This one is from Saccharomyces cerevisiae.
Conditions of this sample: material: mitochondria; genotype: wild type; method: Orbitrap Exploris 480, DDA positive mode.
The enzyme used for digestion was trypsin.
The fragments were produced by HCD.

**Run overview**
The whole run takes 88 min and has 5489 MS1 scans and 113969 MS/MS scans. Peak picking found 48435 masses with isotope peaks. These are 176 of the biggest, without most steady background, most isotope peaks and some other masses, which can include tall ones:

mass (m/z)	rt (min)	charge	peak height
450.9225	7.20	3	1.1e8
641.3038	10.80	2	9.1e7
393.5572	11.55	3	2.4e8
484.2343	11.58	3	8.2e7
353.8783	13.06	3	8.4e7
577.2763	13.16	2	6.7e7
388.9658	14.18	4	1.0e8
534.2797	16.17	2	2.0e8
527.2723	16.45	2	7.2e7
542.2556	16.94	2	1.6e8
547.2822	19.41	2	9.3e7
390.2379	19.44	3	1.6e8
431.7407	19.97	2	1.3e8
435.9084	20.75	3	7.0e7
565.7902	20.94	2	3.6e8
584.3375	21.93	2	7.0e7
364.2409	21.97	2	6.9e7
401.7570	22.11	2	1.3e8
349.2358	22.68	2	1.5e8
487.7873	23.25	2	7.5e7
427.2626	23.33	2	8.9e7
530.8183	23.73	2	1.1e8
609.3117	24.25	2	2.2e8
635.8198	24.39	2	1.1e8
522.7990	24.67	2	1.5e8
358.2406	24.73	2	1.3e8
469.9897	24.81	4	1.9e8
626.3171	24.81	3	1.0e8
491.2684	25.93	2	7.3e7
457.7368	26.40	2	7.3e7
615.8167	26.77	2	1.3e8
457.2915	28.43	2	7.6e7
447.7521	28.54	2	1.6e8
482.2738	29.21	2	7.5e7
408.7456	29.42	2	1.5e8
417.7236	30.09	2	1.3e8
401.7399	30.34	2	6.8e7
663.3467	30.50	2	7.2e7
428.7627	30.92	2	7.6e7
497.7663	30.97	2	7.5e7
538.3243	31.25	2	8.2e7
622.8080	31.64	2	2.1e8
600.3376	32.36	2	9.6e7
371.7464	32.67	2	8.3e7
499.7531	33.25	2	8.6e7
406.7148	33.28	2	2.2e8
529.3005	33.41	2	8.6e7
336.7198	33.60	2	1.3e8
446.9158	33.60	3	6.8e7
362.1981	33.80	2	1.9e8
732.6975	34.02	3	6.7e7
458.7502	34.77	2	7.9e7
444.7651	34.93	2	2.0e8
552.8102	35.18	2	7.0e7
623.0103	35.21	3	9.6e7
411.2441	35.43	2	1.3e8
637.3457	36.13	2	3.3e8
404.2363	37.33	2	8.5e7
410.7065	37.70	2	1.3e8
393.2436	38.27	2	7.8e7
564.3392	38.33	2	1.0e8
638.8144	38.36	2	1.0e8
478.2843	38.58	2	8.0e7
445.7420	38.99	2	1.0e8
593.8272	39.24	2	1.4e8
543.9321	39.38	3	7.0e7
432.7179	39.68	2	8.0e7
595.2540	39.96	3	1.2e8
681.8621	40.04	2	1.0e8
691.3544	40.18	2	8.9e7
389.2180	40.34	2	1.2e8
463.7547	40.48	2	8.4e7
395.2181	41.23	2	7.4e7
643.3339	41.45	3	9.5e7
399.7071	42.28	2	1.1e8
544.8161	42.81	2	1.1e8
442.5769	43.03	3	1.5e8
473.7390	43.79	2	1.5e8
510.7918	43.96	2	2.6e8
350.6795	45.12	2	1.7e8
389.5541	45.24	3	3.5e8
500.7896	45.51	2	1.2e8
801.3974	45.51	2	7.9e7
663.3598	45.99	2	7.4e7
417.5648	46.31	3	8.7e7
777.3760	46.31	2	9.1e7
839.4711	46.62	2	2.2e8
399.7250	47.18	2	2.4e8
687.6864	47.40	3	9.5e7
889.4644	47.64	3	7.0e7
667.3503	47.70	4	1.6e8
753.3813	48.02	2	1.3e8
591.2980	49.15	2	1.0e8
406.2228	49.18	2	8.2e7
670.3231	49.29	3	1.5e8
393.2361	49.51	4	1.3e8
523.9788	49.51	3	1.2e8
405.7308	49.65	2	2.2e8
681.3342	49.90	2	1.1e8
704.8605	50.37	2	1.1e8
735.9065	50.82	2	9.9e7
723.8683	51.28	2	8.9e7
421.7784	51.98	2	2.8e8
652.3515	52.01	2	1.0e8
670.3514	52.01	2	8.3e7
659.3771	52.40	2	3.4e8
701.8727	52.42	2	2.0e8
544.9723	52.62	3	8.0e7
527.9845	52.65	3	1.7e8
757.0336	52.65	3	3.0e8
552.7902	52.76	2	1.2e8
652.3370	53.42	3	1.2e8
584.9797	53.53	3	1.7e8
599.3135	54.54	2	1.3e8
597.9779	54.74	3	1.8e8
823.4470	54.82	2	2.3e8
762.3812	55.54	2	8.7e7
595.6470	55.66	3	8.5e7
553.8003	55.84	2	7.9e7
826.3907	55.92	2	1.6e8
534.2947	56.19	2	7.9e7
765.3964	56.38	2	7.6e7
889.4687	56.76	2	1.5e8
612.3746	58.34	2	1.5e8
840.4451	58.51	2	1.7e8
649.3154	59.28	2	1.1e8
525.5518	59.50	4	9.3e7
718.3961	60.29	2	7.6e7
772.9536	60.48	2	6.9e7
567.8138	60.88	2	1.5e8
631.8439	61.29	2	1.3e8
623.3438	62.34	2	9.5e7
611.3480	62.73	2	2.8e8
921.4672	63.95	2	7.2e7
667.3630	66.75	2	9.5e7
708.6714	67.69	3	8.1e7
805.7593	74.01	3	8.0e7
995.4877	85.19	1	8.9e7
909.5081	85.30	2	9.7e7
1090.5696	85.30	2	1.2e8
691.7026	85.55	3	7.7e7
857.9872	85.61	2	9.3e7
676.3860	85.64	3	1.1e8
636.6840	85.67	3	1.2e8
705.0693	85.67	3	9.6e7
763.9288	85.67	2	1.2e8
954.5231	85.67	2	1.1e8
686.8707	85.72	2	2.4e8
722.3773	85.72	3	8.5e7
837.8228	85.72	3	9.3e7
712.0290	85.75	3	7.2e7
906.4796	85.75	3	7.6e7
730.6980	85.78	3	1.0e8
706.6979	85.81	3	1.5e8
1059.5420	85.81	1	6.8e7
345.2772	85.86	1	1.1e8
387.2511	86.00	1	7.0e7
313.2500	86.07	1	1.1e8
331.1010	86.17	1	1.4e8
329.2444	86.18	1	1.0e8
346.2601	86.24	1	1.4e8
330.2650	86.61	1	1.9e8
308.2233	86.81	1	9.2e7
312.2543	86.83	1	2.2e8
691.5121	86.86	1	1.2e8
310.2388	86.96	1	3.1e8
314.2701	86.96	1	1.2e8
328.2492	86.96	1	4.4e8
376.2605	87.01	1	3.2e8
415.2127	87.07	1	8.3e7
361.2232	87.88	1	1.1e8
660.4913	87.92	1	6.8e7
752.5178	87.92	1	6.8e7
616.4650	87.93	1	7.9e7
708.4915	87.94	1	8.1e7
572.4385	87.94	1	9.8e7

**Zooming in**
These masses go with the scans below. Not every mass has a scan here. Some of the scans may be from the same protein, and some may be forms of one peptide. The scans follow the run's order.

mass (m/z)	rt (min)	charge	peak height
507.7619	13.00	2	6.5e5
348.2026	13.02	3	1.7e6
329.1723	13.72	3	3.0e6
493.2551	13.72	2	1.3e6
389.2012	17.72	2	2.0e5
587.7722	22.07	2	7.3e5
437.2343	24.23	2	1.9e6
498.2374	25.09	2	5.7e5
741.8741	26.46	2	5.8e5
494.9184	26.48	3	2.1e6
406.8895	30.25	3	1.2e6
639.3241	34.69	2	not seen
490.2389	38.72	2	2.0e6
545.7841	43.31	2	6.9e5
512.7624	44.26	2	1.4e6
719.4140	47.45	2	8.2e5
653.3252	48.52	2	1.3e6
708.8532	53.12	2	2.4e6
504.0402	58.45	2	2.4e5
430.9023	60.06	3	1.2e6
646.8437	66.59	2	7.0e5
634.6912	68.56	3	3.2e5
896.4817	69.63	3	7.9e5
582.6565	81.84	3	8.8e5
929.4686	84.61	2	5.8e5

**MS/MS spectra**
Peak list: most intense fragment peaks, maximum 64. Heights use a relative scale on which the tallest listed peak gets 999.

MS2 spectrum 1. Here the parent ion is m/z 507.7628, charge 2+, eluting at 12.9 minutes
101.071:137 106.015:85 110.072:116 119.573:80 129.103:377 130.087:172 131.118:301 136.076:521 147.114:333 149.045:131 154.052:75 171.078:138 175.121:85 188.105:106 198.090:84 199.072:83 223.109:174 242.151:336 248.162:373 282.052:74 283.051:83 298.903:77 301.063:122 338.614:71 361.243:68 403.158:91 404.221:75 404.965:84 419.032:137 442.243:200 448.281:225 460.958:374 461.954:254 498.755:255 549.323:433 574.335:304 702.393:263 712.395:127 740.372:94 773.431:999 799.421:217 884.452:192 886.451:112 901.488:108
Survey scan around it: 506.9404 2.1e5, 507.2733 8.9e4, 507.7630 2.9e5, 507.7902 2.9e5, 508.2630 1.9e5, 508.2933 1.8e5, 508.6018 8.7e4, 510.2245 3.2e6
Proposed peptide: QSSYTSITK
Certainty: 0.99
Source protein: Thioredoxin-3, mitochondrial (TRX3, P25372)
Peak identities: 101.071 (a1+) | 129.103 (y1-H2O+) | 130.087 (y1-NH3+) | 136.076 (immonium Y) | 147.114 (y1+) | 188.105 (a2+) | 198.090 (b2-H2O+) | 199.072 (b2-NH3+) | 248.162 (y2+) | 361.243 (y3+) | 448.281 (y4+) | 498.755 (precursor-H2O++) | 549.323 (y5+) | 712.395 (y6+) | 799.421 (y7+) | 886.451 (y8+)

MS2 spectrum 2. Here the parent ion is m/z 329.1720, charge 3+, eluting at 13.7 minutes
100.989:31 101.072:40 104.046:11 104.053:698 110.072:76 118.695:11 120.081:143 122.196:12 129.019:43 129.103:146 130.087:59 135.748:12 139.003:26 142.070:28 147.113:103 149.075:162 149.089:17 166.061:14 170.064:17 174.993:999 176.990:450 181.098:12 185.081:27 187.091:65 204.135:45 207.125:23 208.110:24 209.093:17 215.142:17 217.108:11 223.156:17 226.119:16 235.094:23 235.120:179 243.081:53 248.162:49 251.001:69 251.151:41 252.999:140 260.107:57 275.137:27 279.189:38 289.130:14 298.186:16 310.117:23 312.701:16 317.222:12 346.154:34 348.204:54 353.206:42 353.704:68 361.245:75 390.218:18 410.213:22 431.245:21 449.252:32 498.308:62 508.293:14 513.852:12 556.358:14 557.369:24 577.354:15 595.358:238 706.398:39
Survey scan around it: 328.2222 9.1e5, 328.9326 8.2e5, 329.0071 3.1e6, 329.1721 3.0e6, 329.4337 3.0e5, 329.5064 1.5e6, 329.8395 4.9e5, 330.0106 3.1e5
Proposed peptide: MMQPHLTK
Certainty: 0.99
Source protein: Thioredoxin-3, mitochondrial (TRX3, P25372)
Peak identities: 101.072 (immonium Q) | 104.053 (immonium M) | 110.072 (immonium H) | 129.103 (y1-H2O+) | 130.087 (y1-NH3+) | 147.113 (y1+) | 235.094 (a2+) | 248.162 (y2+) | 298.186 (y5++) | 348.204 (int(PHL)) | 353.206 (y6-H2O++) | 353.704 (y6-NH3++) | 361.245 (y3+) | 449.252 (int(PHLT)) | 498.308 (y4+) | 577.354 (y5-H2O+) | 595.358 (y5+) | 706.398 (y6-NH3+)

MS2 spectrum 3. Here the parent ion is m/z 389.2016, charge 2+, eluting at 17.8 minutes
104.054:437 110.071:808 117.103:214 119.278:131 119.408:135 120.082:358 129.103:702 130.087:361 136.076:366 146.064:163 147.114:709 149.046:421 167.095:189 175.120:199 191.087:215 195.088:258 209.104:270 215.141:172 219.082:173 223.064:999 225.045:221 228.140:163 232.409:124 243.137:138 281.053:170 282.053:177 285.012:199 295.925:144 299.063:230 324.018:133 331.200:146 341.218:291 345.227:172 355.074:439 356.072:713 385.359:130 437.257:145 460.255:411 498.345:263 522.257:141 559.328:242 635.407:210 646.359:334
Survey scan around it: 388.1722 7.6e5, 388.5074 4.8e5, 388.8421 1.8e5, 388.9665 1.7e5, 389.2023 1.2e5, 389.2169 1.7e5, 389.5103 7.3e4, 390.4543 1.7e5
Proposed peptide: MSVN(+0.98)GIR
Certainty: 0.99
Source protein: DNA-directed RNA polymerase, mitochondrial (RPO41, P13433)
Peak identities: 104.054 (immonium M) | 175.120 (y1+) | 191.087 (a2+) | 219.082 (b2+) | 345.227 (y3+) | 460.255 (y4+) | 559.328 (y5+) | 646.359 (y6+)

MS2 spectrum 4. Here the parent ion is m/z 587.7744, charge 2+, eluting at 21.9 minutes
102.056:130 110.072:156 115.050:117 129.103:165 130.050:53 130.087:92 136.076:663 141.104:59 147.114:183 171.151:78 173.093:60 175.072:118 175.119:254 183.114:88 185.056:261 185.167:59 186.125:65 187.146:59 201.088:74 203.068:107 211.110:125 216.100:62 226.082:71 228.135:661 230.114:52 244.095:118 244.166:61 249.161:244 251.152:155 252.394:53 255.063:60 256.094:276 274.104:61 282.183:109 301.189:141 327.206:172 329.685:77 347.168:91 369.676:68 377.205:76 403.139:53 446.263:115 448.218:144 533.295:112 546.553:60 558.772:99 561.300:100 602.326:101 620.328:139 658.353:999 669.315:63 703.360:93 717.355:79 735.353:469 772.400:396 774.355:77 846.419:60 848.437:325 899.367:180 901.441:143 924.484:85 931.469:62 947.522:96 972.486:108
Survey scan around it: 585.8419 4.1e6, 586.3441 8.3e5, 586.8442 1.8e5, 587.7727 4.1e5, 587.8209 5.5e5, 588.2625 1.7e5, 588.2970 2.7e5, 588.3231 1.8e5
Proposed peptide: DSAENPLTGDR
Certainty: 0.99
Source protein: DNA-directed RNA polymerase, mitochondrial (RPO41, P13433)
Peak identities: 102.056 (immonium E) | 175.072 (a2+) | 175.119 (y1+) | 185.056 (b2-H2O+) | 203.068 (b2+) | 256.094 (b3-H2O+) | 274.104 (b3+) | 329.685 (y6++) | 347.168 (y3+) | 403.139 (b4+) | 448.218 (y4+) | 561.300 (y5+) | 658.353 (y6+) | 772.400 (y7+) | 901.441 (y8+) | 972.486 (y9+)

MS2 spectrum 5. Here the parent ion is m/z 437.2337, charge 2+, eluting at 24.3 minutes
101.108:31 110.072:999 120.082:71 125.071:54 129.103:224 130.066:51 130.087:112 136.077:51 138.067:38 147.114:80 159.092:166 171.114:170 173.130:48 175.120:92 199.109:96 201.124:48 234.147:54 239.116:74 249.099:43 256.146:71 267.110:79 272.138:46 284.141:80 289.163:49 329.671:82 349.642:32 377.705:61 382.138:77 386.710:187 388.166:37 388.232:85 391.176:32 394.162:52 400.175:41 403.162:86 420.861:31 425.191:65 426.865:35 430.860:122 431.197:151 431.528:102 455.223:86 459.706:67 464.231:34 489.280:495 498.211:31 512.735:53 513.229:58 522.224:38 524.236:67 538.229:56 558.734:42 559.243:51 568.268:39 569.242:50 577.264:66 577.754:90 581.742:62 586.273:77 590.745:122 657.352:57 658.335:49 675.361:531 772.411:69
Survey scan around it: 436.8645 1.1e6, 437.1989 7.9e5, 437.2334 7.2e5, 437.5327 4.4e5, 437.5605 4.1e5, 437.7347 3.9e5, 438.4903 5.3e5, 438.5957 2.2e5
Proposed peptide: TPWTVNR
Certainty: 0.99
Source protein: DNA-directed RNA polymerase, mitochondrial (RPO41, P13433)
Peak identities: 159.092 (immonium W) | 171.114 (a2+) | 175.120 (y1+) | 199.109 (b2+) | 272.138 (y2-NH3+) | 289.163 (y2+) | 329.671 (y5-NH3++) | 377.705 (y6-H2O++) | 386.710 (y6++) | 388.232 (y3+) | 489.280 (y4+) | 657.352 (y5-H2O+) | 658.335 (y5-NH3+) | 675.361 (y5+) | 772.411 (y6+)

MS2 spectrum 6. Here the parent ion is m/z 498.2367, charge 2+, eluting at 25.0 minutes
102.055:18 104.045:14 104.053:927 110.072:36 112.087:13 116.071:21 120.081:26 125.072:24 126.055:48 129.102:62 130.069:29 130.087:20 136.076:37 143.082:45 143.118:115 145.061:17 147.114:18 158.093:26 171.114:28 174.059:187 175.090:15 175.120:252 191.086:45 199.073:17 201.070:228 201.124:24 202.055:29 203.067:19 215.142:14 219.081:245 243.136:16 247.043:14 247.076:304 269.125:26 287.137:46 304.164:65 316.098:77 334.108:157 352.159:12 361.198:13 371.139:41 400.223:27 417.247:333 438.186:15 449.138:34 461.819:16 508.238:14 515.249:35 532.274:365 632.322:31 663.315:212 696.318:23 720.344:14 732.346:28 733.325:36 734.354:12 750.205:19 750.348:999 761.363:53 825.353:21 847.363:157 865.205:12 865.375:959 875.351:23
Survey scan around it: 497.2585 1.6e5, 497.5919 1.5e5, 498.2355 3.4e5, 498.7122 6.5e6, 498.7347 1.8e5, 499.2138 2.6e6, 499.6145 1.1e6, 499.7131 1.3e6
Proposed peptide: GIESTM(+15.99)WR
Certainty: 0.95
Source protein: Mitochondrial 2-oxodicarboxylate carrier 2 (ODC2, Q99297)
Peak identities: 102.055 (immonium E) | 104.053 (immonium M) | 112.087 (immonium R-NH3) | 143.118 (a2+) | 158.093 (y1-NH3+) | 171.114 (b2+) | 175.120 (y1+) | 361.198 (y2+) | 508.238 (y3+) | 632.322 (y5-CH4SO+) | 696.318 (y5+) | 761.363 (y6-CH4SO+) | 825.353 (y6+)
Probable co-eluting peptide: MDSMDLER/2 at m/z 498.71, with 247.076 (b2+) | 304.164 (y2+) | 334.108 (b3+) | 417.247 (y3+) | 532.274 (y4+) | 663.315 (y5+) | 750.348 (y6+) | 865.375 (y7+)

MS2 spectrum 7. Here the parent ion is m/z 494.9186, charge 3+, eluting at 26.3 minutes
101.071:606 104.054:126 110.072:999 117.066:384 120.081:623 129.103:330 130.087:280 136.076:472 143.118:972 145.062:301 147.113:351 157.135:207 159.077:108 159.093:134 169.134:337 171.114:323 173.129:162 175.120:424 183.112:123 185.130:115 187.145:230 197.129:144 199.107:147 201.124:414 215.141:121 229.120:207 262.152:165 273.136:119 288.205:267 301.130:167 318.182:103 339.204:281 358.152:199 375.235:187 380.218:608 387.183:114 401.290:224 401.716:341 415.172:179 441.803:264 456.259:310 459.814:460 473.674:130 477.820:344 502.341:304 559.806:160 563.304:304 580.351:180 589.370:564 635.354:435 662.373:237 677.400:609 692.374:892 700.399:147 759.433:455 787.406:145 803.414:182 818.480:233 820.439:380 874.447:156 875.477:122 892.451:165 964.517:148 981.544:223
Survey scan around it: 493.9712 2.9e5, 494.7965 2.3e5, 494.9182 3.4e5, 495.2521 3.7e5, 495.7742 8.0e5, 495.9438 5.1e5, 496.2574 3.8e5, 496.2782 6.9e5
Proposed peptide: SGGYHYTQSTLLR
Certainty: 0.99
Source protein: DNA-directed RNA polymerase, mitochondrial (RPO41, P13433)
Peak identities: 101.071 (immonium Q) | 110.072 (immonium H) | 117.066 (a2+) | 136.076 (immonium Y) | 145.062 (b2+) | 175.120 (y1+) | 288.205 (y2+) | 358.152 (int(GYH)) | 401.290 (y3+) | 415.172 (int(GGYH)) | 502.341 (y4+) | 559.806 (y9++) | 589.370 (y5+) | 700.399 (y6-NH3+) | 818.480 (y7+) | 964.517 (y8-NH3+) | 981.544 (y8+)
Probable co-eluting peptide: GIQGPYISR/2 at m/z 495.77, with 171.114 (b2+) | 262.152 (y2+) | 375.235 (y3+) | 635.354 (y5+) | 692.374 (y6+) | 820.439 (y7+)

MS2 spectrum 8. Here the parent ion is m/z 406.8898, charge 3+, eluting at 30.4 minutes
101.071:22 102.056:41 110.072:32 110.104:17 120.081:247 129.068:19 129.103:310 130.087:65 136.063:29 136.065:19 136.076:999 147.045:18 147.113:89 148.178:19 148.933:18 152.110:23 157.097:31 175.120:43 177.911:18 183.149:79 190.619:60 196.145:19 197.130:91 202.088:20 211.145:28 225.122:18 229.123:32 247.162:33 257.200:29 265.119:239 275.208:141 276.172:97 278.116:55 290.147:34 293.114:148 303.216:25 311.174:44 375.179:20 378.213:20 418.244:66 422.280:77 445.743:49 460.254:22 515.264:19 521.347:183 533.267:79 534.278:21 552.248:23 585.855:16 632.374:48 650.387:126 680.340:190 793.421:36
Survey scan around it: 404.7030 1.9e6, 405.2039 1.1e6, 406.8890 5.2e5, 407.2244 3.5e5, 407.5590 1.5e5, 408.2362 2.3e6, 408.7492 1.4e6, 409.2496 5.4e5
Proposed peptide: QLSPIFDDRK
Certainty: 0.99
Source protein: DNA-directed RNA polymerase, mitochondrial (RPO41, P13433)
Peak identities: 101.071 (a1+) | 120.081 (immonium F) | 129.103 (y1-H2O+) | 130.087 (y1-NH3+) | 147.113 (y1+) | 152.110 (y2++) | 225.122 (b2-NH3+) | 303.216 (y2+) | 311.174 (b3-H2O+) | 418.244 (y3+) | 445.743 (y7++) | 515.264 (y4-H2O+) | 533.267 (y4+) | 680.340 (y5+) | 793.421 (y6+)

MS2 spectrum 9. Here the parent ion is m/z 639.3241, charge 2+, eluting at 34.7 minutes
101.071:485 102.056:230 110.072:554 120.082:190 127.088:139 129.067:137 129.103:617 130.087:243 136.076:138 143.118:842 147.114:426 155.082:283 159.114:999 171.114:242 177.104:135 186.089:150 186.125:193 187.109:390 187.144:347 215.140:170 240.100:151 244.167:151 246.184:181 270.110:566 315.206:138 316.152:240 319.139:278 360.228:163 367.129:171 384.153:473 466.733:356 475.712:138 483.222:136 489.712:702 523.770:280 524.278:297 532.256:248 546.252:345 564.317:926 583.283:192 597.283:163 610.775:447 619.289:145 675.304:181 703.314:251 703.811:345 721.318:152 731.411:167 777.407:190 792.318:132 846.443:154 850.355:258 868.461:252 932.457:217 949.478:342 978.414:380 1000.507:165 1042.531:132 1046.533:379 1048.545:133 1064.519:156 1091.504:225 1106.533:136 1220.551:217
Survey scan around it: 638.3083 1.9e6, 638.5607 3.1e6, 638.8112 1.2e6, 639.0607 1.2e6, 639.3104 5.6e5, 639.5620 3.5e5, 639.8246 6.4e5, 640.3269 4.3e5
Proposed peptide: GISSPMLM(+15.99)EAPK with an M+1 precursor
Certainty: 0.40
Not ruled out: GISSPM(+15.99)LMEAPK with an M+1 precursor (confidence 0.25)
Localization is not certain.
Source protein: Mitochondrial 2-oxodicarboxylate carrier 2 (ODC2, Q99297), if the peptide is right
Peak identities for the first candidate: 102.056 (immonium E) | 129.103 (y1-H2O+) | 130.087 (y1-NH3+) | 143.118 (a2+) | 147.114 (y1+) | 171.114 (b2+) | 244.167 (y2+) | 315.206 (y3+) | 466.733 (y8++) | 868.461 (y8-CH4SO+) | 932.457 (y8+) | 1042.531 (y10-CH4SO+) | 1106.533 (y10+)

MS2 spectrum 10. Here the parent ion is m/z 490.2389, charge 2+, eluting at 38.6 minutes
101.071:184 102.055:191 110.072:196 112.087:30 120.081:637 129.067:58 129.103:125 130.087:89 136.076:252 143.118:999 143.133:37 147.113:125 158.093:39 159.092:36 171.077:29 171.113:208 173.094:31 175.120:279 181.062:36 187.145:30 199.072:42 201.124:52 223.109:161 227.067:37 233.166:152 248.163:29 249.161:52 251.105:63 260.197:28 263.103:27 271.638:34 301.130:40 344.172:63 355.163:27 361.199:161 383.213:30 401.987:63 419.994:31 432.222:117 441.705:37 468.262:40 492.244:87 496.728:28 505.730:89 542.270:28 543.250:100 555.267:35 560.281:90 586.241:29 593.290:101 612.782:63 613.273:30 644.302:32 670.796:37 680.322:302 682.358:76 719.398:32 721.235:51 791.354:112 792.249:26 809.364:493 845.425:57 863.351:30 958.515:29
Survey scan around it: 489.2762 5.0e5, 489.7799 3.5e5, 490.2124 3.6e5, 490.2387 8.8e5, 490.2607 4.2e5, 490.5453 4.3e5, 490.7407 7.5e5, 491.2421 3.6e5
Relative to scan 6, the neutral mass is about 16.00 Da lighter. Shared peaks include scan 6's b2+, y1+ and y2+. Moved by the same mass: scan 6's y3+ to 492.244, y5+ to 680.322, y6+ to 809.364.
Proposed peptide: GIESTMWR
Certainty: 0.99
Source protein: Mitochondrial 2-oxodicarboxylate carrier 2 (ODC2, Q99297)
Peak identities: 102.055 (immonium E) | 112.087 (immonium R-NH3) | 143.118 (a2+) | 158.093 (y1-NH3+) | 159.092 (immonium W) | 171.113 (b2+) | 175.120 (y1+) | 344.172 (y2-NH3+) | 361.199 (y2+) | 492.244 (y3+) | 593.290 (y4+) | 680.322 (y5+) | 791.354 (y6-H2O+) | 809.364 (y6+)

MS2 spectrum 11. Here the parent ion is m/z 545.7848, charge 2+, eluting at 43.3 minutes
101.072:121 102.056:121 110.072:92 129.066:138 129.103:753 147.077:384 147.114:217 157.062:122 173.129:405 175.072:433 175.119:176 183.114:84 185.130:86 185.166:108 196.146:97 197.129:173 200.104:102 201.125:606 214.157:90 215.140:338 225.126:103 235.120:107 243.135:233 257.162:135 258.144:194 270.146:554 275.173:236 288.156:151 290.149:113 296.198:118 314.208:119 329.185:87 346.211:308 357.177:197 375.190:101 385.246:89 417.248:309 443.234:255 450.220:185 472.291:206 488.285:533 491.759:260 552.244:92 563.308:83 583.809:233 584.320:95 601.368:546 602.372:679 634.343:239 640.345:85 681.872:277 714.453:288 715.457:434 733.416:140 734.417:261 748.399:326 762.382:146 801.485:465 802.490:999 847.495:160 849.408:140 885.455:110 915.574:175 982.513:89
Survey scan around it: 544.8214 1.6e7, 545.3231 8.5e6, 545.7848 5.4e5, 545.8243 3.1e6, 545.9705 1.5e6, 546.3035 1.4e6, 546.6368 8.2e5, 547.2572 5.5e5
Compared with scan 8, this peptide measures about 128.09 Da lighter. Moved by the same mass: scan 8's y2+ to 175.119 (y1+ here), y3+ to 290.149 (y2+ here), y5+ to 552.244 (y4+ here).
Proposed peptide: QLSPIFDDR
Certainty: 0.90
Source protein: DNA-directed RNA polymerase, mitochondrial (RPO41, P13433)
Peak identities: 101.072 (a1+) | 175.119 (y1+) | 214.157 (a2+) | 225.126 (b2-NH3+) | 290.149 (y2+) | 329.185 (b3+) | 552.244 (y4+) | 762.382 (y6+) | 849.408 (y7+)
Probable co-eluting peptide: ELIVAITSDK/2 at m/z 544.82, with 147.114 (y1+) | 243.135 (b2+) | 450.220 (y4+) | 563.308 (y5+) | 634.343 (y6+) | 733.416 (y7+)

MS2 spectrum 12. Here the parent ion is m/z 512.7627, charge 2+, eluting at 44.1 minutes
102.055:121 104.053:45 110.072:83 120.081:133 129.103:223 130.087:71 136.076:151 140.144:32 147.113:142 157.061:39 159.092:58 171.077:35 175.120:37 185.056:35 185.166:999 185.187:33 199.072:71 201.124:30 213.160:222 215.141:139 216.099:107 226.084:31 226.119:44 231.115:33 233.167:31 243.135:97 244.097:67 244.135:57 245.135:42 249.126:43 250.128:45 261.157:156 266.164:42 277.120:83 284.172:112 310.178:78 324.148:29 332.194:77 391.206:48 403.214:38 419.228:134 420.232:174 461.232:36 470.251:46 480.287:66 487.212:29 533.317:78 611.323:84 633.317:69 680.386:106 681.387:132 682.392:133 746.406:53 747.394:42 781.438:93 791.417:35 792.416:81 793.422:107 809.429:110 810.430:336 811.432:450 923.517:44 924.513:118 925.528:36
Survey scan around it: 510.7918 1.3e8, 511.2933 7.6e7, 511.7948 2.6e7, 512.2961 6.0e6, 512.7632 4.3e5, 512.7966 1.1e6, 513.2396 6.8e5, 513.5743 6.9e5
Proposed peptide: NEGIMGLYK
Certainty: 0.90
Source protein: Mitochondrial 2-oxodicarboxylate carrier 2 (ODC2, Q99297)
Peak identities: 102.055 (immonium E) | 104.053 (immonium M) | 129.103 (y1-H2O+) | 130.087 (y1-NH3+) | 136.076 (immonium Y) | 147.113 (y1+) | 216.099 (a2+) | 226.084 (b2-H2O+) | 244.097 (b2+) | 310.178 (y2+) | 480.287 (y4+) | 611.323 (y5+) | 781.438 (y7+)

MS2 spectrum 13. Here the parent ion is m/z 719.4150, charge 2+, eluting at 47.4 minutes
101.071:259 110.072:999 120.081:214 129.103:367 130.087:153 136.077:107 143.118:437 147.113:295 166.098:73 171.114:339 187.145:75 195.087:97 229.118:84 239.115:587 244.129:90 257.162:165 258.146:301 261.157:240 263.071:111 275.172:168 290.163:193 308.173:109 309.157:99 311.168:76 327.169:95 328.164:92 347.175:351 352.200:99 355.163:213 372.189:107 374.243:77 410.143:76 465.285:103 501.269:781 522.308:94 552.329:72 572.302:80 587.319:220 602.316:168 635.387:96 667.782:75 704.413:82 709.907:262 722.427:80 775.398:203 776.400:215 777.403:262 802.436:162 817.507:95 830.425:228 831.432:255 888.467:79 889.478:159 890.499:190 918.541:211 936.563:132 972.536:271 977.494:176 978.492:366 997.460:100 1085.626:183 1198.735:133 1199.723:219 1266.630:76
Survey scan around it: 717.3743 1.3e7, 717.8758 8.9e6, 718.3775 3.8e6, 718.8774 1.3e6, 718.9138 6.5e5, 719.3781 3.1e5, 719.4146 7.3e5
Proposed peptide: HTLLGLSLTPEQK with an M+1 precursor
Certainty: 0.99
Source protein: DNA-directed RNA polymerase, mitochondrial (RPO41, P13433)
Peak identities: 101.071 (immonium Q) | 110.072 (immonium H) | 129.103 (y1-H2O+) | 130.087 (y1-NH3+) | 143.118 (int(LG-CO)) | 147.113 (y1+) | 171.114 (int(LG)) | 239.115 (b2+) | 257.162 (y2-H2O+) | 258.146 (y2-NH3+) | 275.172 (y2+) | 352.200 (b3+) | 355.163 (int(PEQ)) | 465.285 (b4+) | 501.269 (y4+) | 522.308 (b5+) | 602.316 (y5+) | 635.387 (b6+) | 704.413 (b7-H2O+) | 709.907 (precursor-H2O++) | 722.427 (b7+) | 802.436 (y7+) | 817.507 (b8-H2O+) | 918.541 (b9-H2O+) | 936.563 (b9+) | 972.536 (y9+) | 1085.626 (y10+)

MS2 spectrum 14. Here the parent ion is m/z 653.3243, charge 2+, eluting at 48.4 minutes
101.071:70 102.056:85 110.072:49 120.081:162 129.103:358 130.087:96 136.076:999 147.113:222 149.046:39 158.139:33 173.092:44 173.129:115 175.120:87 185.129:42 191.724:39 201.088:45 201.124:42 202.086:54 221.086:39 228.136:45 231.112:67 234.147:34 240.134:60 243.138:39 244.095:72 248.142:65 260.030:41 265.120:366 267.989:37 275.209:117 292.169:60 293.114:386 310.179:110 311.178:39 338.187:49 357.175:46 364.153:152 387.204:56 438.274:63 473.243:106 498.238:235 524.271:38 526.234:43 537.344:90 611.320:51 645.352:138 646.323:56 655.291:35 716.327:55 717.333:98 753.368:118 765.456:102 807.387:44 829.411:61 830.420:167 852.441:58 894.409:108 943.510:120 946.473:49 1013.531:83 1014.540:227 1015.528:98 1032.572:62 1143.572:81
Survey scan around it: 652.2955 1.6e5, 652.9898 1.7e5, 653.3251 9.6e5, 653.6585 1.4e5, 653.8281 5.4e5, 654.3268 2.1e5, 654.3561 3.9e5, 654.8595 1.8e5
Proposed peptide: YEALLNEYYK
Certainty: 0.99
Source protein: Altered inheritance of mitochondria protein 36, mitochondrial (AIM36, Q03798)
Peak identities: 102.056 (immonium E) | 129.103 (y1-H2O+) | 130.087 (y1-NH3+) | 136.076 (immonium Y) | 147.113 (y1+) | 265.120 (a2+) | 292.169 (y2-H2O+) | 293.114 (b2+) | 310.179 (y2+) | 357.175 (int(LNE)) | 364.153 (b3+) | 473.243 (y3+) | 716.327 (y5+) | 829.411 (y6+) | 1013.531 (y8+)

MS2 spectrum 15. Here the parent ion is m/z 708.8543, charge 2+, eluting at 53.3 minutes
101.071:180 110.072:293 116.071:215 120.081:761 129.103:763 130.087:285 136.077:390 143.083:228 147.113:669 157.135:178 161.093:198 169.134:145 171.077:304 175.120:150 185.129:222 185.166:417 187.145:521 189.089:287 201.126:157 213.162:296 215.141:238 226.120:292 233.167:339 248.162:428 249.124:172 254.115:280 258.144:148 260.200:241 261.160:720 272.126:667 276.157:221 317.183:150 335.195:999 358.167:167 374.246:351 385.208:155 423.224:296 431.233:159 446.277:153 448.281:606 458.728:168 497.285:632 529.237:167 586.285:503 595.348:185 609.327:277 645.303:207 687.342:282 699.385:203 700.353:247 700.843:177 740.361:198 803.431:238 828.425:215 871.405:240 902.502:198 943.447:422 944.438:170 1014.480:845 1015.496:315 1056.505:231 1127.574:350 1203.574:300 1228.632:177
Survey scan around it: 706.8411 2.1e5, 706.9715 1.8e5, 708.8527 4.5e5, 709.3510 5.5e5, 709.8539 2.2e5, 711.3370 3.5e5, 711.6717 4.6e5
Proposed peptide: STTLADEIYFEK
Certainty: 0.99
Source protein: DNA-directed RNA polymerase, mitochondrial (RPO41, P13433)
Peak identities: 120.081 (immonium F) | 129.103 (y1-H2O+) | 130.087 (y1-NH3+) | 136.077 (immonium Y) | 147.113 (y1+) | 161.093 (a2+) | 171.077 (b2-H2O+) | 189.089 (b2+) | 258.144 (y2-H2O+) | 272.126 (b3-H2O+) | 276.157 (y2+) | 385.208 (b4-H2O+) | 423.224 (y3+) | 586.285 (y4+) | 699.385 (y5+) | 700.353 (precursor-NH3++) | 828.425 (y6+) | 943.447 (y7+) | 1014.480 (y8+) | 1127.574 (y9+) | 1228.632 (y10+)

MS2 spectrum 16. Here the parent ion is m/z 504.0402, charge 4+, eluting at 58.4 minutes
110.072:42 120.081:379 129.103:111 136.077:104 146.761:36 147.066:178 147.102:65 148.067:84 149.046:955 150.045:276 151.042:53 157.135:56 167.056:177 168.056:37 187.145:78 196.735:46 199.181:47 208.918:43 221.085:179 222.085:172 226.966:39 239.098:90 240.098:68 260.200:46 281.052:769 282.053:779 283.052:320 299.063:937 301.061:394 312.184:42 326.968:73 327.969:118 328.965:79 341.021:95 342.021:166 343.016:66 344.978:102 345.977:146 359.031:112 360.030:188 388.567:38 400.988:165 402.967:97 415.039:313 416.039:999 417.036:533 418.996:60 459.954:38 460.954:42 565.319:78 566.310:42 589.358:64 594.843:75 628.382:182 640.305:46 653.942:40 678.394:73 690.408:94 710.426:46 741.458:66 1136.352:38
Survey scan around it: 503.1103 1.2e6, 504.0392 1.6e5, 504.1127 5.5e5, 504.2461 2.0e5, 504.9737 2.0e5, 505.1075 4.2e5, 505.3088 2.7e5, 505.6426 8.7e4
Proposed peptide: IHLSNLFGFDKLPLKDR
Certainty: 0.50
Source protein: DNA-directed RNA polymerase, mitochondrial (RPO41, P13433), if the peptide is right
Peak identities: 110.072 (immonium H) | 120.081 (immonium F) | 565.319 (b5+) | 594.843 (y10++) | 628.382 (y5+) | 678.394 (b6+) | 741.458 (y6+)

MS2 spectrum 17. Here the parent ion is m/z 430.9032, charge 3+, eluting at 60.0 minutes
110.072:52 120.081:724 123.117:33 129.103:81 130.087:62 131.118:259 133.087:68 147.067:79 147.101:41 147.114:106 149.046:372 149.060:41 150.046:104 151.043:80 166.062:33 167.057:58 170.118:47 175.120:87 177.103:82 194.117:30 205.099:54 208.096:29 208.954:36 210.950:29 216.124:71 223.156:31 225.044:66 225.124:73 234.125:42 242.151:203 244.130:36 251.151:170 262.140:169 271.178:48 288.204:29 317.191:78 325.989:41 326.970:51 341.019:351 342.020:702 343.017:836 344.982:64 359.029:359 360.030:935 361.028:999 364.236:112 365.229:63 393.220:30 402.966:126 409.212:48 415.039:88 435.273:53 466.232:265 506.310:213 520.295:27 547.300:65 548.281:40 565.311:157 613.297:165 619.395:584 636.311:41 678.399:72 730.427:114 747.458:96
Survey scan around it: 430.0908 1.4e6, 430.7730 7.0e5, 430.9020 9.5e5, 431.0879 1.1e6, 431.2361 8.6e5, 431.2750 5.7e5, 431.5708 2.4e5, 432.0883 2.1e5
Proposed peptide: IHLSNLFGFDK
Certainty: 0.99
Source protein: DNA-directed RNA polymerase, mitochondrial (RPO41, P13433)
Peak identities: 110.072 (immonium H) | 120.081 (immonium F) | 129.103 (y1-H2O+) | 130.087 (y1-NH3+) | 147.114 (y1+) | 223.156 (a2+) | 244.130 (y2-H2O+) | 251.151 (b2+) | 262.140 (y2+) | 364.236 (b3+) | 409.212 (y3+) | 466.232 (y4+) | 547.300 (b5-H2O+) | 548.281 (b5-NH3+) | 565.311 (b5+) | 613.297 (y5+) | 678.399 (b6+)
Probable co-eluting peptide: LQLAFLR/2 at m/z 430.77, with 175.120 (y1+) | 242.151 (b2+) | 288.204 (y2+) | 435.273 (y3+) | 506.310 (y4+) | 619.395 (y5+) | 747.458 (y6+)

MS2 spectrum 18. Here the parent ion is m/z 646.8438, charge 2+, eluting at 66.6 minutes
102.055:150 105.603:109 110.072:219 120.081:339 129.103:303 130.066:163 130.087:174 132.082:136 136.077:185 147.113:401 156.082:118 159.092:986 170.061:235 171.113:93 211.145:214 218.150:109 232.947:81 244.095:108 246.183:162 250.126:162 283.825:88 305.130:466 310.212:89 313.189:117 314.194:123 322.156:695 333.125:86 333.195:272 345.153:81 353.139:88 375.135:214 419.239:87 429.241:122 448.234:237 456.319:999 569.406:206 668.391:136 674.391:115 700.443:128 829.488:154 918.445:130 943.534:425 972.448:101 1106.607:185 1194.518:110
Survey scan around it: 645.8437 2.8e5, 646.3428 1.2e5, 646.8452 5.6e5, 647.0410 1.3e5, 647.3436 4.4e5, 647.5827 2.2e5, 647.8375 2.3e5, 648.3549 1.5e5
Proposed peptide: WYNEMLPLVK
Certainty: 0.99
Source protein: DNA-directed RNA polymerase, mitochondrial (RPO41, P13433)
Peak identities: 102.055 (immonium E) | 129.103 (y1-H2O+) | 130.087 (y1-NH3+) | 136.077 (immonium Y) | 147.113 (y1+) | 159.092 (immonium W) | 211.145 (int(LP)) | 244.095 (int(NE)) | 246.183 (y2+) | 310.212 (int(PLV)) | 322.156 (a2+) | 375.135 (int(NEM)) | 456.319 (y4+) | 569.406 (y5+) | 700.443 (y6+) | 829.488 (y7+) | 943.534 (y8+) | 1106.607 (y9+)

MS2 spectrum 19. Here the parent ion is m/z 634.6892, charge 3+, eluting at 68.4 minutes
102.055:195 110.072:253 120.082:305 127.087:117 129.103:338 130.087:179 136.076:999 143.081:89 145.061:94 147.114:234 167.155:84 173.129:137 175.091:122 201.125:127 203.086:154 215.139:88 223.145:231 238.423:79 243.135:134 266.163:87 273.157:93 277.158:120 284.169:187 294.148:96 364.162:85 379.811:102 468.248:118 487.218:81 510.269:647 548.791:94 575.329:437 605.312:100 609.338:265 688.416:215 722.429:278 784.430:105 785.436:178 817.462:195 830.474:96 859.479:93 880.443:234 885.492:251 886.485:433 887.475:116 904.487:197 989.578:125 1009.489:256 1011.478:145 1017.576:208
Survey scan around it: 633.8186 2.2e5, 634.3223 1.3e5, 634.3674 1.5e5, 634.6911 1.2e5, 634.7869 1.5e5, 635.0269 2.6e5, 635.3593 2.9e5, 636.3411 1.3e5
Proposed peptide: RAFSILESLYLVPEHK
Certainty: 0.99
Source protein: DNA-directed RNA polymerase, mitochondrial (RPO41, P13433)
Peak identities: 102.055 (immonium E) | 110.072 (immonium H) | 120.082 (immonium F) | 129.103 (y1-H2O+) | 130.087 (y1-NH3+) | 136.076 (immonium Y) | 147.114 (y1+) | 173.129 (int(SI-CO)) | 201.125 (int(SI)) | 215.139 (int(LE-CO)) | 243.135 (int(LE)) | 266.163 (y2-H2O+) | 284.169 (y2+) | 364.162 (int(PEH)) | 510.269 (y4+) | 575.329 (b5+) | 609.338 (y5+) | 688.416 (b6+) | 722.429 (y6+) | 817.462 (b7+) | 885.492 (y7+) | 886.485 (b8-H2O+) | 887.475 (b8-NH3+) | 904.487 (b8+) | 989.578 (a9+) | 1017.576 (b9+)

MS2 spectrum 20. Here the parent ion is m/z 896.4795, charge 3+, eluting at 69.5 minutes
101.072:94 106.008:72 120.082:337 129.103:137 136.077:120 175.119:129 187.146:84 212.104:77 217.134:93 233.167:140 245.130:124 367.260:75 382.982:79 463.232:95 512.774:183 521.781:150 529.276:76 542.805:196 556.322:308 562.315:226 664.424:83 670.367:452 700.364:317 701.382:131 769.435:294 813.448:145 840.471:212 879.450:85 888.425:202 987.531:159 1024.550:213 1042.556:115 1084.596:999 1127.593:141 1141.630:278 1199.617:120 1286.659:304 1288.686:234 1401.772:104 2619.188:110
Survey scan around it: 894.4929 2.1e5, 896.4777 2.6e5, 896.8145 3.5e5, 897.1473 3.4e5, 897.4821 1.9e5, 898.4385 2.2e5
Proposed peptide: KQVETNLQTVFISDPFAVNPVNAR
Certainty: 0.99
Source protein: DNA-directed RNA polymerase, mitochondrial (RPO41, P13433)
Peak identities: 101.072 (immonium Q) | 120.082 (immonium F) | 175.119 (y1+) | 212.104 (int(NP)) | 217.134 (int(PF-CO)) | 245.130 (int(PF)) | 512.774 (b9-H2O++) | 521.781 (b9++) | 529.276 (int(PFAVN)) | 542.805 (y10++) | 556.322 (y5+) | 562.315 (b10-H2O++) | 670.367 (y6+) | 700.364 (b6+) | 701.382 (b12++) | 769.435 (y7+) | 813.448 (b7+) | 840.471 (y8+) | 987.531 (y9+) | 1024.550 (b9-H2O+) | 1042.556 (b9+) | 1084.596 (y10+) | 1141.630 (b10+) | 1199.617 (y11+) | 1286.659 (y12+) | 1288.686 (b11+) | 1401.772 (b12+)

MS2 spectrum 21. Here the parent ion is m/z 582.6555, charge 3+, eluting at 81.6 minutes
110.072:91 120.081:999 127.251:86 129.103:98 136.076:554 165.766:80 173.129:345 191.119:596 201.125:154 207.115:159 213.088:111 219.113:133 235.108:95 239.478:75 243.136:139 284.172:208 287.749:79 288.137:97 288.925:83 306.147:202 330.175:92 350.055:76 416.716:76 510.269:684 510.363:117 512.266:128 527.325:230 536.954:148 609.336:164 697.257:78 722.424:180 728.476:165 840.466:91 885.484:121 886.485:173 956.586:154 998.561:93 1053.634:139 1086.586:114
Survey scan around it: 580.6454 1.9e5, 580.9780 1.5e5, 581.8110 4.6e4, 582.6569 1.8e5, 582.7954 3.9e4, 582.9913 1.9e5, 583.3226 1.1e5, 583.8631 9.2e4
Compared with scan 19, the neutral mass is about 156.10 Da lighter. The peaks in common include that scan's y2+, y4+, y5+, y6+ and y7+.
Proposed peptide: AFSILESLYLVPEHK
Certainty: 0.99
Source protein: DNA-directed RNA polymerase, mitochondrial (RPO41, P13433)
Peak identities: 110.072 (immonium H) | 120.081 (immonium F) | 129.103 (y1-H2O+) | 136.076 (immonium Y) | 173.129 (int(SI-CO)) | 191.119 (a2+) | 201.125 (int(SI)) | 207.115 (y3++) | 219.113 (b2+) | 235.108 (int(FS)) | 243.136 (int(LE)) | 284.172 (y2+) | 288.137 (b3-H2O+) | 306.147 (b3+) | 510.269 (y4+) | 609.336 (y5+) | 722.424 (y6+) | 885.484 (y7+) | 998.561 (y8+)

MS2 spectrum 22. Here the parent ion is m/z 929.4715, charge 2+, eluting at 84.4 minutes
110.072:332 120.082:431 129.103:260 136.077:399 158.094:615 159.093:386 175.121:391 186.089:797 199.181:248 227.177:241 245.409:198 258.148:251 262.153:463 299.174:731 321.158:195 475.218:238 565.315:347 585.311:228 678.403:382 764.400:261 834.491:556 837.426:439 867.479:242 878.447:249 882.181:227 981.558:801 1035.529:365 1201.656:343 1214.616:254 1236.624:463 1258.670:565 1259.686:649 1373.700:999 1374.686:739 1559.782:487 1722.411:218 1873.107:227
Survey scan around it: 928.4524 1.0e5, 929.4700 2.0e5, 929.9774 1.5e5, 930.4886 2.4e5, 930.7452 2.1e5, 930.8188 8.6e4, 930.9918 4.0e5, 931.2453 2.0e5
Proposed peptide: NALWN(+0.98)GGYFGVIYQVR
Certainty: 0.90
Source protein: Mitochondrial 2-oxodicarboxylate carrier 2 (ODC2, Q99297)
Peak identities: 120.082 (immonium F) | 136.077 (immonium Y) | 158.094 (a2+) | 159.093 (immonium W) | 175.121 (y1+) | 186.089 (b2+) | 299.174 (b3+) | 565.315 (y4+) | 678.403 (y5+) | 834.491 (y7+) | 981.558 (y8+) | 1201.656 (y10+) | 1258.670 (y11+) | 1373.700 (y12+) | 1559.782 (y13+)

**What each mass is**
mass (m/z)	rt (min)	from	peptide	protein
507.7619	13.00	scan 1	QSSYTSITK	TRX3
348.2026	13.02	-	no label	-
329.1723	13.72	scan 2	MMQPHLTK	TRX3
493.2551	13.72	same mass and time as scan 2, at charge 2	MMQPHLTK	TRX3
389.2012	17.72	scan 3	MSVN(+0.98)GIR	RPO41
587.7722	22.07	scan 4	DSAENPLTGDR	RPO41
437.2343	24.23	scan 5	TPWTVNR	RPO41
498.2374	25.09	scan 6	GIESTM(+15.99)WR	ODC2
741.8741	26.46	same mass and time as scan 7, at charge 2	SGGYHYTQSTLLR	RPO41
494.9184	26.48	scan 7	SGGYHYTQSTLLR	RPO41
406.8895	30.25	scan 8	QLSPIFDDRK	RPO41
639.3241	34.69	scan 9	GISSPMLM(+15.99)EAPK with an M+1 precursor (only a guess)	ODC2, if the peptide is right
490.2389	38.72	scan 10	GIESTMWR	ODC2
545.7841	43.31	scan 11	QLSPIFDDR	RPO41
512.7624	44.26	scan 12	NEGIMGLYK	ODC2
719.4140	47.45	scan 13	HTLLGLSLTPEQK with an M+1 precursor	RPO41
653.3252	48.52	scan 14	YEALLNEYYK	AIM36
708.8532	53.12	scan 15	STTLADEIYFEK	RPO41
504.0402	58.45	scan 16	IHLSNLFGFDKLPLKDR (only a guess)	RPO41, if the peptide is right
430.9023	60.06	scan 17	IHLSNLFGFDK	RPO41
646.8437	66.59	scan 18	WYNEMLPLVK	RPO41
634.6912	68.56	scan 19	RAFSILESLYLVPEHK	RPO41
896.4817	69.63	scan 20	KQVETNLQTVFISDPFAVNPVNAR	RPO41
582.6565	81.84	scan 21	AFSILESLYLVPEHK	RPO41
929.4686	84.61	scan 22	NALWN(+0.98)GGYFGVIYQVR	ODC2

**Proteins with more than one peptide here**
- Scans 1 and 2: 2 peptides of Thioredoxin-3, mitochondrial (TRX3, P25372). These scans cover residues 21-29 and 60-67 of its 127 residues.
- Scans 3, 4, 5, 7, 8, 11, 13, 15, 17, 18, 19, 20 and 21: 13 peptides of DNA-directed RNA polymerase, mitochondrial (RPO41, P13433). These scans cover residues 129-144, 221-227, 345-357, 457-466, 687-699, 732-738, 867-877, 896-906, 1036-1045, 1128-1151 and 1262-1273 of its 1351 residues. Scan 16 may belong here too.
- Scans 6, 10, 12 and 22: 3 peptides of Mitochondrial 2-oxodicarboxylate carrier 2 (ODC2, Q99297). These scans cover residues 166-198 of its 307 residues. Scan 9 may belong here too.